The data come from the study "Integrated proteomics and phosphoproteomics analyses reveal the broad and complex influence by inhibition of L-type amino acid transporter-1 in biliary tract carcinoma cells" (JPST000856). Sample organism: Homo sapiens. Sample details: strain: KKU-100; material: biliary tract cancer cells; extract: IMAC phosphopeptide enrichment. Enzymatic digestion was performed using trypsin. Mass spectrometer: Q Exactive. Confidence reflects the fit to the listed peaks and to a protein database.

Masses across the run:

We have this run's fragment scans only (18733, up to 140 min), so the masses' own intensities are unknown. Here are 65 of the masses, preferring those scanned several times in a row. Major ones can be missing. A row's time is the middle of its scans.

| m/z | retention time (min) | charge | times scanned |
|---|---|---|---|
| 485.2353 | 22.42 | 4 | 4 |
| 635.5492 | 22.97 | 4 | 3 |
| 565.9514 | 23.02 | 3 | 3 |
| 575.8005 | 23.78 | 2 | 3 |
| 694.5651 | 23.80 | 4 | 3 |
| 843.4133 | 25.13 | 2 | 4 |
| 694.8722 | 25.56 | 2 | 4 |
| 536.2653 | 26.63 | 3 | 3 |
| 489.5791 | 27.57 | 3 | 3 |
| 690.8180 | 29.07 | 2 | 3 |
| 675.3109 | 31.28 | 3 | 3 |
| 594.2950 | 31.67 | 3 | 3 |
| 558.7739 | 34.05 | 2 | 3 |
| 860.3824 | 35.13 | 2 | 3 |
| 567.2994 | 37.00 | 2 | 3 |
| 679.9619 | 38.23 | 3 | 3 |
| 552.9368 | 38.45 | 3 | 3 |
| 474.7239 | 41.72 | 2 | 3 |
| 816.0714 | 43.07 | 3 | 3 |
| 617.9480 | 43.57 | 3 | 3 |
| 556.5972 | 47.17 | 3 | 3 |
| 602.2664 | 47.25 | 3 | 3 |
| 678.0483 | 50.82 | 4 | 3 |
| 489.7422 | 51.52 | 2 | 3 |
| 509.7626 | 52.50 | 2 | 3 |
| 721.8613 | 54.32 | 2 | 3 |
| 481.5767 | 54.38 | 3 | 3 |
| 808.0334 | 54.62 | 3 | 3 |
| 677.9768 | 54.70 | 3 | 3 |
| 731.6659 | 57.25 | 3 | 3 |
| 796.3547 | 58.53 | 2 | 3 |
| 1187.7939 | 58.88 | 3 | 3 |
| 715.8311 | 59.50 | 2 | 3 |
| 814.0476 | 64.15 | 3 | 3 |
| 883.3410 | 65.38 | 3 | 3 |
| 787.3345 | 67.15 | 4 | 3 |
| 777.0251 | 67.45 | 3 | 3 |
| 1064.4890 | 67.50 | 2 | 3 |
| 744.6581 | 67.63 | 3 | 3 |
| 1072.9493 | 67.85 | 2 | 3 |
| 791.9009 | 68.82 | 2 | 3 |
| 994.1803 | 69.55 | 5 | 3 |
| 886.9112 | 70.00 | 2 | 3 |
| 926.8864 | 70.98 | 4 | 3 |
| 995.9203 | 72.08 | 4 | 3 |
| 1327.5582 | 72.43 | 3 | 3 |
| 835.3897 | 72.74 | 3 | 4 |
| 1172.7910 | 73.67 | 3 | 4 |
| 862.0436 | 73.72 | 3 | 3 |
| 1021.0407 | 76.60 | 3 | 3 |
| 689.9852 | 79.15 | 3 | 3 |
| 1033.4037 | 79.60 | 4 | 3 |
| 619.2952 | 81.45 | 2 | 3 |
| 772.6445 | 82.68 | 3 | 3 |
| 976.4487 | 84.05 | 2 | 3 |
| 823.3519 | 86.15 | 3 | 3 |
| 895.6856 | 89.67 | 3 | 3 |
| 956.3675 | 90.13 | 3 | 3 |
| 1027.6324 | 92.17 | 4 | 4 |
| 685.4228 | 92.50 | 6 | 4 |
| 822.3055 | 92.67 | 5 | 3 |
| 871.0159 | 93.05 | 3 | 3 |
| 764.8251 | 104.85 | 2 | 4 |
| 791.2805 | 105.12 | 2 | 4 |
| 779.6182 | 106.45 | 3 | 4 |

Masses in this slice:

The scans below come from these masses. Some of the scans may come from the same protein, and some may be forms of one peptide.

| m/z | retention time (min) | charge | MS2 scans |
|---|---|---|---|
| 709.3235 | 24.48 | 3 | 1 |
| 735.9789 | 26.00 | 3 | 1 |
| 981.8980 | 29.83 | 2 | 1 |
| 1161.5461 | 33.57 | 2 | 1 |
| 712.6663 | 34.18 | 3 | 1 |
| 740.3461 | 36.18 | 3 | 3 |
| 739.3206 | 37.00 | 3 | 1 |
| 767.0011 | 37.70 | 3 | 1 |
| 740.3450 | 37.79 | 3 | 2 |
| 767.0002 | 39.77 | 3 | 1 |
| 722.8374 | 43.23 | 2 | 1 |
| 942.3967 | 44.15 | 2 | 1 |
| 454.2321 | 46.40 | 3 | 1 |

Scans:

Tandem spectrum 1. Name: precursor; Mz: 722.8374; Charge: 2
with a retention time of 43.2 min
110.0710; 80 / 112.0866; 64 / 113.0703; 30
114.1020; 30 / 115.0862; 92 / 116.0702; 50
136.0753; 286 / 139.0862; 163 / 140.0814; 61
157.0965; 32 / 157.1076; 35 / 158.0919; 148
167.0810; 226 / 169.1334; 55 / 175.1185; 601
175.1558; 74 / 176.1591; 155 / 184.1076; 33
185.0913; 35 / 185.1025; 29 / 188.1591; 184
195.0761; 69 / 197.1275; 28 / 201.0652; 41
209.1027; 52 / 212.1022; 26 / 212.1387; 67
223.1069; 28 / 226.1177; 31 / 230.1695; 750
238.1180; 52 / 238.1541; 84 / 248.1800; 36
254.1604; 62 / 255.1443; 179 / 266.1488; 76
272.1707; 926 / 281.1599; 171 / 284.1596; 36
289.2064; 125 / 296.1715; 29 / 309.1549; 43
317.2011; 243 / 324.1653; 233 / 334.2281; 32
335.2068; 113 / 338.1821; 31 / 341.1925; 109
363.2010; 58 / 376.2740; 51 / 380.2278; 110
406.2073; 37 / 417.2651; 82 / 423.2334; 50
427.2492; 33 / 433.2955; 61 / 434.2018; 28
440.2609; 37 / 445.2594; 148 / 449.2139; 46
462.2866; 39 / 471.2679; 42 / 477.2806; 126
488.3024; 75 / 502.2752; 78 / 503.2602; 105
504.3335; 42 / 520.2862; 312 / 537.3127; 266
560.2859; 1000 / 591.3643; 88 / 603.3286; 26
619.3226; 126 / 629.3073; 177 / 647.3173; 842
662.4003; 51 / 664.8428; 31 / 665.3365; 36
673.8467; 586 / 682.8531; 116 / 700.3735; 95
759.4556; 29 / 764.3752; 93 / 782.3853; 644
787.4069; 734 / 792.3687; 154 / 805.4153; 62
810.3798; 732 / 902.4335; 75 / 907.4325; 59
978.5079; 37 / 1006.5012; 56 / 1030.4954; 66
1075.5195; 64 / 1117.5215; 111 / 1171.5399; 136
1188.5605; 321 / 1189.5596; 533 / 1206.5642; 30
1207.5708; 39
Proposed peptide: (tmt)-SQDSYPVS(ph)PR - confident, 99%
Protein: Ran-binding protein 9 (RANBP9, Q96S59)
Fragment matches: 560.2859 = b3+, 272.1707 = y2+, 647.3173 = b4+, 230.1695 = cleaved tag, 787.4069 = y7-H3PO4+, 810.3798 = b5+, 782.3853 = a5+, 175.1185 = y1+, 673.8467 = prec-H3PO4++, 136.0753 = imm Y, 537.3127 = y5-H3PO4+, 317.2011 = b1+, 255.1443 = y2-NH3+, 629.3073 = b4-H2O+, 792.3687 = b5-H2O+, 158.0919 = y1-NH3+, 445.2594 = b2+, 619.3226 = a4+, 289.2064 = a1+, 341.1925 = y3-H3PO4+, 700.3735 = y6-H3PO4+, 417.2651 = a2+, 902.4335 = y8-H3PO4+, 1030.4954 = y9-H3PO4+, 112.0866 = imm R-NH3, 1075.5195 = b8-H3PO4+, 254.1604 = y2-H2O+, 907.4325 = b6+, 1006.5012 = b7+, 169.1334 = int PV-CO, 978.5079 = a7+, 440.2609 = y4-H3PO4+, 157.1076 = y1-H2O+, 427.2492 = b2-H2O+, 197.1275 = int PV

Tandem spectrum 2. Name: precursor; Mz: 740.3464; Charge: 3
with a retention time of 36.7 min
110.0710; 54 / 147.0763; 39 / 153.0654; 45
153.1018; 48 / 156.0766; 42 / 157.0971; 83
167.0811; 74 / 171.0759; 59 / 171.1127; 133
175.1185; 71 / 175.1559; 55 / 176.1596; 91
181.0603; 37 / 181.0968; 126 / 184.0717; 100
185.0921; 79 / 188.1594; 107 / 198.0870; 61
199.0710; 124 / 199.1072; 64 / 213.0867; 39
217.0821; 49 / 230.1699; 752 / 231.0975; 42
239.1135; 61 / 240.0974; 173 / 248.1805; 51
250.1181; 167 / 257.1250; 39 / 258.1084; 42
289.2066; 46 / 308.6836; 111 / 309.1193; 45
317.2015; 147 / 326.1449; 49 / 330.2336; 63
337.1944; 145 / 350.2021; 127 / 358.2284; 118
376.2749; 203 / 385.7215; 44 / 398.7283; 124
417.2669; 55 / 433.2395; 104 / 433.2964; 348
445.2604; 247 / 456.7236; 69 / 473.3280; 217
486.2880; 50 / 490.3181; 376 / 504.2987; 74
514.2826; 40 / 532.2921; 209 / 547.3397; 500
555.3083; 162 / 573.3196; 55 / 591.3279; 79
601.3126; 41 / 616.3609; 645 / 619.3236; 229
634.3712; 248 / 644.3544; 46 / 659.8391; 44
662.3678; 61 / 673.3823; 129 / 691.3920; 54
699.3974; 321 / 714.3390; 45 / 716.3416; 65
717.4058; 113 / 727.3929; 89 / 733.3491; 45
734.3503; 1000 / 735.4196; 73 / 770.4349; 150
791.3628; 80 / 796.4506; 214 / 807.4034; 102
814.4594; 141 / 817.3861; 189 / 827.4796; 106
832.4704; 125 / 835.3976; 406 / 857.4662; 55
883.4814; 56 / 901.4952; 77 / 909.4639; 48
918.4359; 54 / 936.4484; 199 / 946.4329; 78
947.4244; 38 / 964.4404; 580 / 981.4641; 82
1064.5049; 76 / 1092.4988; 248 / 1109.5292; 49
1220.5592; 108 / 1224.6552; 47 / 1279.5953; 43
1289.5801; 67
Proposed peptide: (tmt)-SQSSDTEQQS(ph)PTSGGGK(tmt) - probable, 95%
Protein: Eukaryotic translation initiation factor 4B (EIF4B, P23588)
Fragment matches: 734.3503 = b5+, 230.1699 = cleaved tag, 616.3609 = y5-H2O+, 964.4404 = b7+, 547.3397 = y4+, 835.3976 = b6+, 490.3181 = y3+, 433.2964 = y2+, 1092.4988 = b8+, 634.3712 = y5+, 445.2604 = b2+, 619.3236 = b4+, 532.2921 = b3+, 376.2749 = y1+, 936.4484 = a7+, 817.3861 = b6-H2O+, 240.0974 = int EQ-H2O, 317.2015 = b1+, 814.4594 = y7-H2O+, 171.1127 = int PT-CO, 181.0968 = int PT-H2O, 832.4704 = y7+, 199.0710 = int DT-H2O, 717.4058 = y6-H2O+, 308.6836 = y5-H2O++, 1220.5592 = b9+, 807.4034 = a6+, 981.4641 = y8-H2O+, 591.3279 = a4+, 946.4329 = b7-H2O+, 901.4952 = y8-H3PO4+, 1064.5049 = a8+, 504.2987 = a3+, 735.4196 = y6+, 1289.5801 = b10-H3PO4+, 716.3416 = b5-H2O+, 199.1072 = int PT, 417.2669 = a2+, 217.0821 = int DT, 289.2066 = a1+, 258.1084 = int EQ, 231.0975 = int TE, 601.3126 = b4-H2O+, 514.2826 = b3-H2O+, 257.1250 = int QQ, 213.0867 = int TE-H2O

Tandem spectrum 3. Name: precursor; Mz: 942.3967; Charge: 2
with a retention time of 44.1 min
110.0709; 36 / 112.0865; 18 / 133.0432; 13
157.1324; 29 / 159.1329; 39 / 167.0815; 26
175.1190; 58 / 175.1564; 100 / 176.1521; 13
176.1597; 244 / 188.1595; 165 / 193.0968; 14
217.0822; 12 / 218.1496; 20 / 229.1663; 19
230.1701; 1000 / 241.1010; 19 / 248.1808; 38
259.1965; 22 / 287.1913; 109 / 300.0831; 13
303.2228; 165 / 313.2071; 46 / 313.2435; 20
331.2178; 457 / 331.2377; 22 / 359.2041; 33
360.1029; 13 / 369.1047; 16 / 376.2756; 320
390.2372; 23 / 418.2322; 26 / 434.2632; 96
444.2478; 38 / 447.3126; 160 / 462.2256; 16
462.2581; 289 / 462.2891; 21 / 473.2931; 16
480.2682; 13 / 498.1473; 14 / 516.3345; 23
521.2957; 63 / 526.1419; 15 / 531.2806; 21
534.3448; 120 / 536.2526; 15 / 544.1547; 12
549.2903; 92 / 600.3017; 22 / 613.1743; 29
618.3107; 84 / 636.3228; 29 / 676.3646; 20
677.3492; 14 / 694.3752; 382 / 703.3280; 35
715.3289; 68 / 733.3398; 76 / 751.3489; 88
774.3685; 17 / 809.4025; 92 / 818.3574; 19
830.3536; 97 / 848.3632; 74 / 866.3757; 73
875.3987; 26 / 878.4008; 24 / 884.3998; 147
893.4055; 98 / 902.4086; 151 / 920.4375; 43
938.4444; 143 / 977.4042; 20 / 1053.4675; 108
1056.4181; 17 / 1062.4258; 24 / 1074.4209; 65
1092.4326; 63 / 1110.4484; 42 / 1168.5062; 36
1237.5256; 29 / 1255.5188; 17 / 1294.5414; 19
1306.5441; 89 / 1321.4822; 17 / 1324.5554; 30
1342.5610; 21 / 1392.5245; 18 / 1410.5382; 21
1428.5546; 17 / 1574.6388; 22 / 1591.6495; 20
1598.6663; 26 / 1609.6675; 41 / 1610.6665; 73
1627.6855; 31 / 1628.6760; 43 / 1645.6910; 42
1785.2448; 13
Proposed peptide: (tmt)-TMSS(ph)DDEDC(cam)SAK(tmt) - probable, 95%
Protein: Integrator complex subunit 10 (INTS10, Q9NVR2)
Fragment matches: 230.1701 = cleaved tag, 331.2178 = b1+, 694.3752 = y4+, 376.2756 = y1+, 462.2581 = b2+, 303.2228 = a1+, 447.3126 = y2+, 938.4444 = y6+, 534.3448 = y3+, 1053.4675 = y7+, 893.4055 = prec-H3PO4++, 434.2632 = a2+, 809.4025 = y5+, 549.2903 = b3+, 618.3107 = b4-H3PO4+, 733.3398 = b5-H3PO4+, 848.3632 = b6-H3PO4+, 1092.4326 = b8-H3PO4+, 521.2957 = a3+, 920.4375 = y6-H2O+, 444.2478 = b2-H2O+, 1168.5062 = y8+, 1324.5554 = y10-H3PO4+, 1237.5256 = y9-H3PO4+, 516.3345 = y3-H2O+, 1410.5382 = b11-H3PO4+, 531.2806 = b3-H2O+, 977.4042 = b7-H3PO4+, 676.3646 = y4-H2O+, 677.3492 = y4-NH3+, 360.1029 = int DDE, 133.0432 = imm C(cam)

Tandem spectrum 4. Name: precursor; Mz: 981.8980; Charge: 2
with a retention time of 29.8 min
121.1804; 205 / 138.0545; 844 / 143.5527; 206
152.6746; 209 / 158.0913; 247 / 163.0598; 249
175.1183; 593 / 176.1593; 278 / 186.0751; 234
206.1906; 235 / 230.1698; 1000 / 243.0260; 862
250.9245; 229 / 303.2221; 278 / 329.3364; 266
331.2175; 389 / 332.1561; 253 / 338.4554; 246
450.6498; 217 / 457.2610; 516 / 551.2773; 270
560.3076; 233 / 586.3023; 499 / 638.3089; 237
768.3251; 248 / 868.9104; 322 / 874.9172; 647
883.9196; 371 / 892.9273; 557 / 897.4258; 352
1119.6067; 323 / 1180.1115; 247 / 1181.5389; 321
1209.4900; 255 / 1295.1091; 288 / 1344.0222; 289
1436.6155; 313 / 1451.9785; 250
Proposed peptide: (tmt)-TGS(ph)ESS(ph)QTGTSTTSSR - possible, 55%; else (tmt)-TGS(ph)ES(ph)SQTGTSTTSSR - unlikely, 30%; else other - unlikely, 15%
Protein: Eukaryotic translation initiation factor 4B (EIF4B, P23588)
Fragment matches (first sequence): 230.1698 = cleaved tag, 175.1183 = y1+, 457.2610 = b3-H3PO4+, 586.3023 = b4-H3PO4+, 331.2175 = b1+, 897.4258 = y9+, 1181.5389 = y12-H3PO4+, 303.2221 = a1+, 551.2773 = y5+, 332.1561 = y3-NH3+, 158.0913 = y1-NH3+, 638.3089 = y6+

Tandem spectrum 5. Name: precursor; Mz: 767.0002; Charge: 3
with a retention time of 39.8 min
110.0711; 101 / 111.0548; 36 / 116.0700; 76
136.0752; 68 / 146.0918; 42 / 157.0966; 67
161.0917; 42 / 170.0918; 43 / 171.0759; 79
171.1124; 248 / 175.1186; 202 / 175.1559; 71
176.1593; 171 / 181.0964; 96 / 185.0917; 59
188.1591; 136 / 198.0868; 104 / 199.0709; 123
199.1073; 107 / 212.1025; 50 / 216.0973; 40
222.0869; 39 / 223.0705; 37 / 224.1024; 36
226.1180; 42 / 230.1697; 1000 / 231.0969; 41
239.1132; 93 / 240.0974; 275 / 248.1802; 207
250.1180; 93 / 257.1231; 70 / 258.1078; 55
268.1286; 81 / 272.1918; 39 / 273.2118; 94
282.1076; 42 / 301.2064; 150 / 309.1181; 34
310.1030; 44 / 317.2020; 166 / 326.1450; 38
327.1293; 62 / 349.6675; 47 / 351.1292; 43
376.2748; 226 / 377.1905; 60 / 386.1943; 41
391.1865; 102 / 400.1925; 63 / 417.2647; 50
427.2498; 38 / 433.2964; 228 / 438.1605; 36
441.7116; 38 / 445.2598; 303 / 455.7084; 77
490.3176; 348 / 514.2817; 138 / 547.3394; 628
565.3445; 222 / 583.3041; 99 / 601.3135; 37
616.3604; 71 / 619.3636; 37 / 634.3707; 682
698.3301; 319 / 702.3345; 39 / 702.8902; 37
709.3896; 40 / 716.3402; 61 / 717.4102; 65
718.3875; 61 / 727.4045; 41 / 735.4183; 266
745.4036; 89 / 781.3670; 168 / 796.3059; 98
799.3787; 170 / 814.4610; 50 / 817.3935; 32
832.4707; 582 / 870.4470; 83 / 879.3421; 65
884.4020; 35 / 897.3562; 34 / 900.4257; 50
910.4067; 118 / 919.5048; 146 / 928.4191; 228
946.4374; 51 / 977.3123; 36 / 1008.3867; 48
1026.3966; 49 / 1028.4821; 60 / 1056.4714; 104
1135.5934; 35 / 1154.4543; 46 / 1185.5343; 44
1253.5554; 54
Against scan 2, this peptide measures about 79.96 Da heavier. The peaks in common include that scan's b2+, y1+, y2+, y3+, y4+, y5+, y6+ and y7+.
Proposed peptide: (tmt)-SQS(ph)SDT(ph)EQQSPTSGGGK(tmt) - likely, 70%; else (tmt)-SQSS(ph)DT(ph)EQQSPTSGGGK(tmt) - unlikely, 10%; else (tmt)-SQS(ph)SDTEQQS(ph)PTSGGGK(tmt) - unlikely, 10%
Protein: Eukaryotic translation initiation factor 4B (EIF4B, P23588)
Fragment matches (first sequence): 230.1697 = cleaved tag, 634.3707 = y5+, 547.3394 = y4+, 832.4707 = y7+, 490.3176 = y3+, 445.2598 = b2+, 735.4183 = y6+, 433.2964 = y2+, 376.2748 = y1+, 317.2020 = b1+, 919.5048 = y8+, 514.2817 = b3-H3PO4+, 796.3059 = b5-H2O+, 616.3604 = y5-H2O+, 717.4102 = y6-H2O+, 716.3402 = b5-H3PO4+, 718.3875 = y6-NH3+, 417.2647 = a2+, 814.4610 = y7-H2O+, 1026.3966 = b7-H3PO4+, 1154.4543 = b8-H3PO4+, 427.2498 = b2-H2O+, 601.3135 = b4-H3PO4+, 977.3123 = b6-H2O+, 897.3562 = b6-H3PO4+

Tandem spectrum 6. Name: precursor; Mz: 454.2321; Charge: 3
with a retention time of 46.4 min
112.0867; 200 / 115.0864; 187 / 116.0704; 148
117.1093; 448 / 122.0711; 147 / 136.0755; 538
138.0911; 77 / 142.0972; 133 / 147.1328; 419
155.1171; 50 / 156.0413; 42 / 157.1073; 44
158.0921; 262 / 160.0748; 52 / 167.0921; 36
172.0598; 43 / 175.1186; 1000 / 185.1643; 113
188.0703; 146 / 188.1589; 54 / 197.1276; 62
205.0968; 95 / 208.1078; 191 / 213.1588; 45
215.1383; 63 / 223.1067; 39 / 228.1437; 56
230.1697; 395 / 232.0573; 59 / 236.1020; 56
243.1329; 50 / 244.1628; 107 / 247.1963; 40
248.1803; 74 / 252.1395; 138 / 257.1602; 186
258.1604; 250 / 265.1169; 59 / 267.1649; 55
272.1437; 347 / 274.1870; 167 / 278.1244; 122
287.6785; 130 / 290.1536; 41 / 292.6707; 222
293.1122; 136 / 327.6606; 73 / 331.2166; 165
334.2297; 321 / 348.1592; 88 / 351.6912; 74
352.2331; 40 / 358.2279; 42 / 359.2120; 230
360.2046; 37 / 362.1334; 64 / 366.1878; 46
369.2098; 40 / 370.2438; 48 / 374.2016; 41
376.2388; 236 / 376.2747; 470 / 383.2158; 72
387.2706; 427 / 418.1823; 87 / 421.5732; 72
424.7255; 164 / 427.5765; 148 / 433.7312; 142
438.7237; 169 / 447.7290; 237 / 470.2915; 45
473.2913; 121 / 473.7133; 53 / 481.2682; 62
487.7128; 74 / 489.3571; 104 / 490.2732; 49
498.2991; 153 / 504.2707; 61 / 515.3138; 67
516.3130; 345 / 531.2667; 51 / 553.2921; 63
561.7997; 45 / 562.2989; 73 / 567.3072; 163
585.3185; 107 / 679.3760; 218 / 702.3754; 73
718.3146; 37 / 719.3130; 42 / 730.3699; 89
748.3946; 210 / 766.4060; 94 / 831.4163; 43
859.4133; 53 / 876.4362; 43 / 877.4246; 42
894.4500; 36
Proposed peptide: (tmt)-ERS(ph)YELVR - confident, 99%
Protein: Lysine-specific demethylase 5B (KDM5B, Q9UGL1)
Fragment matches: 175.1186 = y1+, 136.0755 = imm Y, 387.2706 = y3+, 230.1697 = cleaved tag, 516.3130 = y4+, 158.0921 = y1-NH3+, 258.1604 = b2++, 359.2120 = b1+, 292.6707 = b3-H3PO4++, 679.3760 = y5+, 748.3946 = y6-H3PO4+, 112.0867 = imm R-NH3, 257.1602 = y2-NH3+, 438.7237 = b5-H3PO4++, 274.1870 = y2+, 331.2166 = a1+, 498.2991 = y4-H2O+, 487.7128 = b5++, 421.5732 = prec-H3PO4+++, 515.3138 = b2+, 370.2438 = y3-NH3+, 157.1073 = y1-H2O+, 876.4362 = b5-H3PO4+, 374.2016 = b4-H3PO4++

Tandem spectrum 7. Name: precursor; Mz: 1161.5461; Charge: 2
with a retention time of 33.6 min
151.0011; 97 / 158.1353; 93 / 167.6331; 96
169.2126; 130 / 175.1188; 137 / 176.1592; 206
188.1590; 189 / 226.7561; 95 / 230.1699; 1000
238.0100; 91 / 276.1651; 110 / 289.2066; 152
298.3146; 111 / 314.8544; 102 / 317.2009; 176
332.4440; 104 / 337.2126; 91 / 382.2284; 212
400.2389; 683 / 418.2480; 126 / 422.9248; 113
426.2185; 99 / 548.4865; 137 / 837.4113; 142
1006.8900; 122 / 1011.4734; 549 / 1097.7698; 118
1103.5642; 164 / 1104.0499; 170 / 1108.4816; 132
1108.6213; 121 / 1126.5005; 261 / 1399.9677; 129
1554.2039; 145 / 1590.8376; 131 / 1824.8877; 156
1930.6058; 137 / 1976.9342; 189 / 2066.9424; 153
Proposed peptide: (tmt)-ST(ph)PK(tmt)EDDSSASTSQSTR - probable, 90%
Protein: Eukaryotic translation initiation factor 4B (EIF4B, P23588)
Fragment matches: 230.1699 = cleaved tag, 400.2389 = b2-H3PO4+, 1011.4734 = y10+, 1126.5005 = y11+, 317.2009 = b1+, 1824.8877 = y15+, 289.2066 = a1+, 837.4113 = y8+, 175.1188 = y1+, 1108.4816 = y11-H2O+, 276.1651 = y2+

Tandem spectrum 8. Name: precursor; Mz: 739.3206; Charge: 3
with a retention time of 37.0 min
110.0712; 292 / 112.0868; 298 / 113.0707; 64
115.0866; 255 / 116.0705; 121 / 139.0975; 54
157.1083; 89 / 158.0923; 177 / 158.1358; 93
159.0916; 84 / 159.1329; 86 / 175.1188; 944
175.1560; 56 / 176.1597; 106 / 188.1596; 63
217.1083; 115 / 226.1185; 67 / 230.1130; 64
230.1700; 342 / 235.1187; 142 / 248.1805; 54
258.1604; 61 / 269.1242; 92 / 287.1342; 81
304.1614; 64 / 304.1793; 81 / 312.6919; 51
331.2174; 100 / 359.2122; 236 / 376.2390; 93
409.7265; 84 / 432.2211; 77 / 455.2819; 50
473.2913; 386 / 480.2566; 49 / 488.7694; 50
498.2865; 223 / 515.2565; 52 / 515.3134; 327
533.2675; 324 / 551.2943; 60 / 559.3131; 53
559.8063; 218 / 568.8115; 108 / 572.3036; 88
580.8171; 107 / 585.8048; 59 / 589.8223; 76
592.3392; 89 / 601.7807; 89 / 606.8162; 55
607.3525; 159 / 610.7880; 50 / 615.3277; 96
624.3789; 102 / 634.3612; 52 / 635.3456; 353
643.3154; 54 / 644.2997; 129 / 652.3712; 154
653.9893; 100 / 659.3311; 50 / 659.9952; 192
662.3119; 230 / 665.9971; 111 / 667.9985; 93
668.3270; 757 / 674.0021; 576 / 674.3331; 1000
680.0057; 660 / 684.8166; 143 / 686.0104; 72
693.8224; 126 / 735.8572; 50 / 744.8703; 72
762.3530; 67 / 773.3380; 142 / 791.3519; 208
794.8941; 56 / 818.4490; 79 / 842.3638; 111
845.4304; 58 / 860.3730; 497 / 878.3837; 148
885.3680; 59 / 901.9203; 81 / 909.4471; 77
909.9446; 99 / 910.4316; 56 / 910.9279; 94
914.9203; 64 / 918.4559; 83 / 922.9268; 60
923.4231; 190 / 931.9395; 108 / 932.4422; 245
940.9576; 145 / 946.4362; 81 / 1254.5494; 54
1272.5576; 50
Proposed peptide: (tmt)-ERHPS(ph)WRS(ph)EETQER - confident, 99%
Protein: Eukaryotic translation initiation factor 4B (EIF4B, P23588)
Fragment matches: 175.1188 = y1+, 860.3730 = y7-H3PO4+, 635.3456 = b3-NH3+, 230.1700 = cleaved tag, 515.3134 = b2+, 533.2675 = y4+, 112.0868 = imm R-NH3, 110.0712 = imm H, 359.2122 = b1+, 662.3119 = y5+, 498.2865 = b2-NH3+, 791.3519 = y6+, 158.0923 = y1-NH3+, 652.3712 = b3+, 773.3380 = y6-H2O+, 644.2997 = y5-H2O+, 580.8171 = b7-H3PO4++, 624.3789 = a3+, 331.2174 = a1+, 601.7807 = y9-H3PO4++, 157.1083 = y1-H2O+, 159.0916 = imm W, 409.7265 = b5-H3PO4++, 287.1342 = y2-NH3+, 818.4490 = b5-H3PO4+, 432.2211 = y3+, 304.1614 = y2+, 258.1604 = b2++, 634.3612 = b3-H2O+, 515.2565 = y4-H2O+

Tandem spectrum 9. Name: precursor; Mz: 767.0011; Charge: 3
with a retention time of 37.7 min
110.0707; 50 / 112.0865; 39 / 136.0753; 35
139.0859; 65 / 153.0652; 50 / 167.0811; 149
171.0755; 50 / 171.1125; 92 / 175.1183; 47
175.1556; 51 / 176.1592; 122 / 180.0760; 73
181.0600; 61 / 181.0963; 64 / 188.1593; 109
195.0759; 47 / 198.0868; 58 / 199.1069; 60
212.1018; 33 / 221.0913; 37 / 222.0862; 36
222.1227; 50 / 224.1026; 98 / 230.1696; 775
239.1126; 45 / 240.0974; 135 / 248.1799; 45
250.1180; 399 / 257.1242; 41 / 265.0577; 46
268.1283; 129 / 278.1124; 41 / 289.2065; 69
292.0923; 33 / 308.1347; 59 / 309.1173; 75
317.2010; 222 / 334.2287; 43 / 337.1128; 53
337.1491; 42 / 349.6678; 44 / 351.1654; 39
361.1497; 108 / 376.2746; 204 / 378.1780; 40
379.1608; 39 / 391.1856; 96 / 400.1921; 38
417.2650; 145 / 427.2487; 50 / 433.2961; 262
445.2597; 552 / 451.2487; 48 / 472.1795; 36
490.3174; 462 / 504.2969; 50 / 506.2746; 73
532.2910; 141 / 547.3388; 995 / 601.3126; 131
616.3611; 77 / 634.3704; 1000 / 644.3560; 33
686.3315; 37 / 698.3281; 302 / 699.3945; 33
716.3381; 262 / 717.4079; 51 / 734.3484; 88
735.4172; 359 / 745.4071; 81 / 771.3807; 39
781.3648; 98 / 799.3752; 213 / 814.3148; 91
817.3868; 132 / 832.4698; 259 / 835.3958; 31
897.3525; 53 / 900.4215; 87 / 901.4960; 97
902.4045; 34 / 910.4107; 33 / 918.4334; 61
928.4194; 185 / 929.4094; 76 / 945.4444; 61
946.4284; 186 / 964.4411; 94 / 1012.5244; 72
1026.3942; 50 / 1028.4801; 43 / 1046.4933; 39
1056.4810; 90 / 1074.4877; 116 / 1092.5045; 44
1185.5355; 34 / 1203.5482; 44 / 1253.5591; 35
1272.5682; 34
Compared with scan 2, the neutral mass is about 79.96 Da heavier. Shared peaks include that scan's b3+, y1+, y2+, y3+, y4+, y5+, y6+ and y7+. Shifted by that mass: scan 2's b5+ to 814.3148.
Proposed peptide: (tmt)-SQSS(ph)DTEQQS(ph)PTSGGGK(tmt) - probable, 90%; else (tmt)-SQSSDT(ph)EQQS(ph)PTSGGGK(tmt) - unlikely, 10%
Protein: Eukaryotic translation initiation factor 4B (EIF4B, P23588)
Fragment matches (first sequence): 634.3704 = y5+, 547.3388 = y4+, 230.1696 = cleaved tag, 445.2597 = b2+, 490.3174 = y3+, 735.4172 = y6+, 716.3381 = b5-H3PO4+, 433.2961 = y2+, 832.4698 = y7+, 317.2010 = b1+, 376.2746 = y1+, 946.4284 = b7-H3PO4+, 417.2650 = a2+, 532.2910 = b3+, 817.3868 = b6-H3PO4+, 601.3126 = b4-H3PO4+, 1074.4877 = b8-H3PO4+, 901.4960 = y8-H3PO4+, 171.1125 = int PT-CO, 814.3148 = b5+, 616.3611 = y5-H2O+, 289.2065 = a1+, 181.0963 = int PT-H2O, 199.1069 = int PT, 897.3525 = b6-H2O+, 717.4079 = y6-H2O+, 1026.3942 = b7-H2O+, 427.2487 = b2-H2O+, 504.2969 = a3+, 451.2487 = y8-H3PO4++, 265.0577 = int S(ph)P, 257.1242 = int QQ

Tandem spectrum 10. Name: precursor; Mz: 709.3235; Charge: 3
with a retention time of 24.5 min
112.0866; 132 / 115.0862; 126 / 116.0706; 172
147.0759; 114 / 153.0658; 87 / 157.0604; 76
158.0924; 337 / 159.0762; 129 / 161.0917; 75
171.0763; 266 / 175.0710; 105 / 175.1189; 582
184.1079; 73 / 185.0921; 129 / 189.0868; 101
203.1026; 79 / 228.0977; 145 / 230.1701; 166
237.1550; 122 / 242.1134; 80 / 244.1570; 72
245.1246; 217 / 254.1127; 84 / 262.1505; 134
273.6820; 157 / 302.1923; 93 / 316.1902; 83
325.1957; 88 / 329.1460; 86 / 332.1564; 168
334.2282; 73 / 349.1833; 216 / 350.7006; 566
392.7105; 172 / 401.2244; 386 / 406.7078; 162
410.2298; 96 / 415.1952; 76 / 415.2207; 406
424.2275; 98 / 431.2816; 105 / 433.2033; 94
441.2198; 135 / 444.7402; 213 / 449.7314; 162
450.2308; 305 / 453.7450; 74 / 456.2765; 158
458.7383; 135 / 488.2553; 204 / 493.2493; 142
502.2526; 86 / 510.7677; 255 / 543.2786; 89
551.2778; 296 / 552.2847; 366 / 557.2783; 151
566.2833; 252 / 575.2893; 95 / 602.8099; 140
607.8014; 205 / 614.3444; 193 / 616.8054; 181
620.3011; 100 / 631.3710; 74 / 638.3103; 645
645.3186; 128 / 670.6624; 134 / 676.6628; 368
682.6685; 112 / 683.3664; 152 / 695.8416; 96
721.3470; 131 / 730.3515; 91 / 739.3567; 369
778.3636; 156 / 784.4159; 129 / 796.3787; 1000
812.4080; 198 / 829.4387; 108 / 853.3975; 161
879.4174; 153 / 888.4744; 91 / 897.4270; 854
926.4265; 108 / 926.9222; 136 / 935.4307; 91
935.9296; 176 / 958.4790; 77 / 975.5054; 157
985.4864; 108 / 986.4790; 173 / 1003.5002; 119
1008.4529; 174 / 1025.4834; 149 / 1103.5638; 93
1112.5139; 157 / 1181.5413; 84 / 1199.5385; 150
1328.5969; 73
Proposed peptide: (tmt)-SRTGS(ph)ESSQTGTSTTSSR - confident, 99%
Protein: Eukaryotic translation initiation factor 4B (EIF4B, P23588)
Fragment matches: 796.3787 = y8+, 897.4270 = y9+, 638.3103 = y6+, 175.1189 = y1+, 350.7006 = b5-H3PO4++, 415.2207 = b6-H3PO4++, 739.3567 = y7+, 676.6628 = prec-H3PO4+++, 158.0924 = y1-NH3+, 450.2308 = y4+, 551.2778 = y5+, 171.0763 = int TS-H2O, 566.2833 = b9-H3PO4++, 245.1246 = y2-NH3+, 349.1833 = y3+, 614.3444 = b4-NH3+, 616.8054 = b10-H3PO4++, 1008.4529 = y10-NH3+, 332.1564 = y3-NH3+, 230.1701 = cleaved tag, 456.2765 = b2-NH3+, 1112.5139 = y11+, 778.3636 = y8-H2O+, 879.4174 = y9-H2O+, 1199.5385 = y12+, 1025.4834 = y10+, 458.7383 = b7-H3PO4++, 262.1505 = y2+, 112.0866 = imm R-NH3, 721.3470 = y7-H2O+, 185.0921 = int TT-H2O, 159.0762 = int TG, 645.3186 = b11-H3PO4++, 237.1550 = b2++, 1003.5002 = b8-H3PO4+, 147.0759 = int SS-CO, 829.4387 = b6-H3PO4+, 175.0710 = int SS, 189.0868 = int TS, 620.3011 = y6-H2O+, 695.8416 = b12-H3PO4++, 433.2033 = y4-NH3+, 502.2526 = b8-H3PO4++, 1181.5413 = y12-H2O+, 316.1902 = b4++, 203.1026 = int TT, 157.0604 = int SS-H2O, 161.0917 = int TS-CO, 631.3710 = b4+, 1328.5969 = y13+

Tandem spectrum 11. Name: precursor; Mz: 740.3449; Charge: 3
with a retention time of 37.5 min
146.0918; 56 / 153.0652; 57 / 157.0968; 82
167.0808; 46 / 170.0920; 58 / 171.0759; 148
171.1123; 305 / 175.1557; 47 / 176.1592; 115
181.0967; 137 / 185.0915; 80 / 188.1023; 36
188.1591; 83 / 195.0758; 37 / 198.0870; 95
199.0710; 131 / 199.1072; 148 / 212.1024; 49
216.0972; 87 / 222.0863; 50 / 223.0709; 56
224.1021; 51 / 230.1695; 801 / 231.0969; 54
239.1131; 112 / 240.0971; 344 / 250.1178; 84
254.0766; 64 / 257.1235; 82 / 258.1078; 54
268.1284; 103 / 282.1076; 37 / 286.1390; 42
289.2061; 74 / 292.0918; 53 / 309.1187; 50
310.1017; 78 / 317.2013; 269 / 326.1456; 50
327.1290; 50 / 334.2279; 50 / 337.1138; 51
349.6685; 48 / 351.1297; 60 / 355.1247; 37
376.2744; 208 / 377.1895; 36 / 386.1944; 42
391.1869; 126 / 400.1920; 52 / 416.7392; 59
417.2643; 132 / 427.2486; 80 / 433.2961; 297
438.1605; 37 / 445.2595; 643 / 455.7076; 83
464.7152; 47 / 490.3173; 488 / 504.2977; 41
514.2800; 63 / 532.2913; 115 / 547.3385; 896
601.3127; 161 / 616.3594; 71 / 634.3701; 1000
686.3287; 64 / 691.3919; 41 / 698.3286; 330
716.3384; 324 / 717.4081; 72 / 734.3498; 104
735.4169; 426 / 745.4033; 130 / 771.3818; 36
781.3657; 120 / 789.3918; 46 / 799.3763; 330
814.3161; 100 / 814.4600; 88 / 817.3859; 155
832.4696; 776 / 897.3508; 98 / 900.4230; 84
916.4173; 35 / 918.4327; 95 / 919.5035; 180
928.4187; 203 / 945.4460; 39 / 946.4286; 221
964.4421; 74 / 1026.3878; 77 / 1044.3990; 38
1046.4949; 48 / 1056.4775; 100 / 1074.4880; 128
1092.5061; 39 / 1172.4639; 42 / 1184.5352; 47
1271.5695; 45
The same precursor as scan 2. A modification may sit on another residue here, which would move the fragments between the two sites. Shared peaks include scan 2's b3+, y1+, y2+, y3+, y4+, y5+, y6+ and y7+.
Proposed peptide: (tmt)-SQSS(ph)DTEQQSPTSGGGK(tmt) - probable, 90%; else (tmt)-SQSSDT(ph)EQQSPTSGGGK(tmt) - unlikely, 5%
Protein: Eukaryotic translation initiation factor 4B (EIF4B, P23588)
Fragment matches (first sequence): 634.3701 = y5+, 547.3385 = y4+, 230.1695 = cleaved tag, 832.4696 = y7+, 445.2595 = b2+, 490.3173 = y3+, 735.4169 = y6+, 240.0971 = int EQ-H2O, 716.3384 = b5-H3PO4+, 171.1123 = int PT-CO, 433.2961 = y2+, 317.2013 = b1+, 946.4286 = b7-H3PO4+, 376.2744 = y1+, 919.5035 = y8+, 601.3127 = b4-H3PO4+, 817.3859 = b6-H3PO4+, 199.1072 = int PT, 181.0967 = int PT-H2O, 417.2643 = a2+, 1074.4880 = b8-H3PO4+, 532.2913 = b3+, 268.1284 = int SPT-H2O, 814.3161 = b5+, 897.3508 = b6-H2O+, 198.0870 = int QS-H2O, 814.4600 = y7-H2O+, 216.0972 = int QS, 257.1235 = int QQ, 157.0968 = int SP-CO, 185.0915 = int SP, 427.2486 = b2-H2O+, 1026.3878 = b7-H2O+, 289.2061 = a1+, 717.4081 = y6-H2O+, 616.3594 = y5-H2O+, 514.2800 = b3-H2O+, 416.7392 = y7++, 231.0969 = int TE, 258.1078 = int EQ, 167.0808 = int SP-H2O, 1172.4639 = b8+, 286.1390 = int SPT, 504.2977 = a3+, 1044.3990 = b7+, 188.1023 = int QS-CO

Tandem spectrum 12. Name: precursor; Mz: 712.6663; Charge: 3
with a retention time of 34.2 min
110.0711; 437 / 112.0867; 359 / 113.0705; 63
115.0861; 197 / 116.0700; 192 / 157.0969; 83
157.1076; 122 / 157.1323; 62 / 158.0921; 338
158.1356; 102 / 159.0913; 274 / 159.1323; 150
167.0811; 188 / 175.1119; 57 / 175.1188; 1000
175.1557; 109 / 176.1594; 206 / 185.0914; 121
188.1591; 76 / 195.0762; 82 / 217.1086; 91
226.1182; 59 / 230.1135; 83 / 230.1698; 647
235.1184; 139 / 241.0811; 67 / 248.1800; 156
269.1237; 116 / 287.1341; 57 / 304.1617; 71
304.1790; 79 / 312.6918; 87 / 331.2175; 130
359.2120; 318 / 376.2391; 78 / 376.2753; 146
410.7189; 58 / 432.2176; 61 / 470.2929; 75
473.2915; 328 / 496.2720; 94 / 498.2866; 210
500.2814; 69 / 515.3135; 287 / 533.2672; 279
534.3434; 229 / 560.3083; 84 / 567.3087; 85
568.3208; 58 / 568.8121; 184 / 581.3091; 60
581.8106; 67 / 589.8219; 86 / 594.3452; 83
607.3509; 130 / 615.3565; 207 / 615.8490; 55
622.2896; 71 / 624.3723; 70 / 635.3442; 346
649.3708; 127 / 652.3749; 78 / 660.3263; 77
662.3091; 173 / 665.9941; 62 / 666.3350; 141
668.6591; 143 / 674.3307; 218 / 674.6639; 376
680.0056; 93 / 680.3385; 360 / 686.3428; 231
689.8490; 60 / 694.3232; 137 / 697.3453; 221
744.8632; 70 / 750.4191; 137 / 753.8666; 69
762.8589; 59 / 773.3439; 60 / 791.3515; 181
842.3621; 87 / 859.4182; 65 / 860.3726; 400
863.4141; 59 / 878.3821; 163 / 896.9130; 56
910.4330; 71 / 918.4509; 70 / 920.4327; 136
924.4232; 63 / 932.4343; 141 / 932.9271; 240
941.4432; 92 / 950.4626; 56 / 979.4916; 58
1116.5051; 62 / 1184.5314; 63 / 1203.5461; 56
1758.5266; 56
Relative to scan 8, the neutral mass is about 79.96 Da lighter. Shared peaks include that scan's b2+, b3+, y1+, y2+, y3+, y4+, y5+ and y6+.
Proposed peptide: (tmt)-ERHPSWRS(ph)EETQER - likely, 70%; else (tmt)-ERHPS(ph)WRSEETQER - unlikely, 30%
Protein: Eukaryotic translation initiation factor 4B (EIF4B, P23588)
Fragment matches (first sequence): 175.1188 = y1+, 230.1698 = cleaved tag, 110.0711 = imm H, 860.3726 = y7-H3PO4+, 112.0867 = imm R-NH3, 635.3442 = b3-NH3+, 158.0921 = y1-NH3+, 359.2120 = b1+, 515.3135 = b2+, 533.2672 = y4+, 159.0913 = imm W, 498.2866 = b2-NH3+, 791.3515 = y6+, 662.3091 = y5+, 331.2175 = a1+, 157.1076 = y1-H2O+, 680.0056 = prec-H3PO4+++, 589.8219 = b7++, 652.3749 = b3+, 304.1617 = y2+, 624.3723 = a3+, 581.8106 = b7-NH3++ isotope, 432.2176 = y3+, 581.3091 = b7-NH3++, 773.3439 = y6-H2O+, 287.1341 = y2-NH3+

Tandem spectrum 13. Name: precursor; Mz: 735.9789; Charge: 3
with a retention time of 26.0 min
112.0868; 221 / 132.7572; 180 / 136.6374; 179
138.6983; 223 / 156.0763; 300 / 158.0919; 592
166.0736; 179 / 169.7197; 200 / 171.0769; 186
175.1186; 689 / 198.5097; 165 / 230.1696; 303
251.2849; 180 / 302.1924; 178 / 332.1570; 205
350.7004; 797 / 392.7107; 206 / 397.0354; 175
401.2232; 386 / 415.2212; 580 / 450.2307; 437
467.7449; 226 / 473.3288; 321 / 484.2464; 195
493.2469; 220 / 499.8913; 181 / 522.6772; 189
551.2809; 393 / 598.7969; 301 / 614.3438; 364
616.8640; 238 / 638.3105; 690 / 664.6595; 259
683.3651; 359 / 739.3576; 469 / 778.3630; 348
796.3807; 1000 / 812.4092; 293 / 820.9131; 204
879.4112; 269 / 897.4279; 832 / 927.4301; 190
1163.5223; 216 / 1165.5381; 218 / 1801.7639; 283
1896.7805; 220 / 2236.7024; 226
Proposed peptide: (tmt)-SRTGS(ph)ESS(ph)QTGTSTTSSR - possible, 40%; else (tmt)-SRTGS(ph)ES(ph)SQTGTSTTSSR - unlikely, 30%; else (tmt)-S(ph)RTGSESS(ph)QTGTSTTSSR - unlikely, 10%; else (tmt)-S(ph)RTGSES(ph)SQTGTSTTSSR - unlikely, 5%; else other - unlikely, 15%
Protein: Eukaryotic translation initiation factor 4B (EIF4B, P23588)
Fragment matches (first sequence): 796.3807 = y8+, 897.4279 = y9+, 350.7004 = b5-H3PO4++, 638.3105 = y6+, 175.1186 = y1+, 158.0919 = y1-NH3+, 415.2212 = b6-H3PO4++, 739.3576 = y7+, 450.2307 = y4+, 551.2809 = y5+, 614.3438 = b4-NH3+, 778.3630 = y8-H2O+, 230.1696 = cleaved tag, 879.4112 = y9-H2O+, 112.0868 = imm R-NH3, 332.1570 = y3-NH3+

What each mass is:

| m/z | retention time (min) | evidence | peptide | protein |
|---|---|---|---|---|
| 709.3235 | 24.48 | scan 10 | (tmt)-SRTGS(ph)ESSQTGTSTTSSR | EIF4B |
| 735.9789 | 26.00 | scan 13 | (tmt)-SRTGS(ph)ESS(ph)QTGTSTTSSR (site uncertain) | EIF4B |
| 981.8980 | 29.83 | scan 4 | (tmt)-TGS(ph)ESS(ph)QTGTSTTSSR (site uncertain) | EIF4B |
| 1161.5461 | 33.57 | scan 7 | (tmt)-ST(ph)PK(tmt)EDDSSASTSQSTR | EIF4B |
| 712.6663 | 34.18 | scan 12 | (tmt)-ERHPSWRS(ph)EETQER (site uncertain) | EIF4B |
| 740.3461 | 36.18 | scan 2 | (tmt)-SQSSDTEQQS(ph)PTSGGGK(tmt) | EIF4B |
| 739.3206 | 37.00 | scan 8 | (tmt)-ERHPS(ph)WRS(ph)EETQER | EIF4B |
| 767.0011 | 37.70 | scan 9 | (tmt)-SQSS(ph)DTEQQS(ph)PTSGGGK(tmt) (site uncertain) | EIF4B |
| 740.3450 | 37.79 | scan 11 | (tmt)-SQSS(ph)DTEQQSPTSGGGK(tmt) (site uncertain) | EIF4B |
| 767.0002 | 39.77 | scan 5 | (tmt)-SQS(ph)SDT(ph)EQQSPTSGGGK(tmt) (site uncertain) | EIF4B |
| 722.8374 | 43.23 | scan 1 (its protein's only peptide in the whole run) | (tmt)-SQDSYPVS(ph)PR | RANBP9 (rests on one peptide) |
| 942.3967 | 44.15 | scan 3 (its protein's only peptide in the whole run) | (tmt)-TMSS(ph)DDEDC(cam)SAK(tmt) | INTS10 (rests on one peptide) |
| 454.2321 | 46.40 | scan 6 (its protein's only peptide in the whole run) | (tmt)-ERS(ph)YELVR | KDM5B (rests on one peptide) |

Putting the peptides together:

- Scans 2, 4, 5, 7, 8, 9, 10, 11, 12 and 13: 5 peptides of Eukaryotic translation initiation factor 4B (EIF4B, P23588). These scans cover residues 340-356, 402-415, 418-435 and 495-511 of its 611 residues.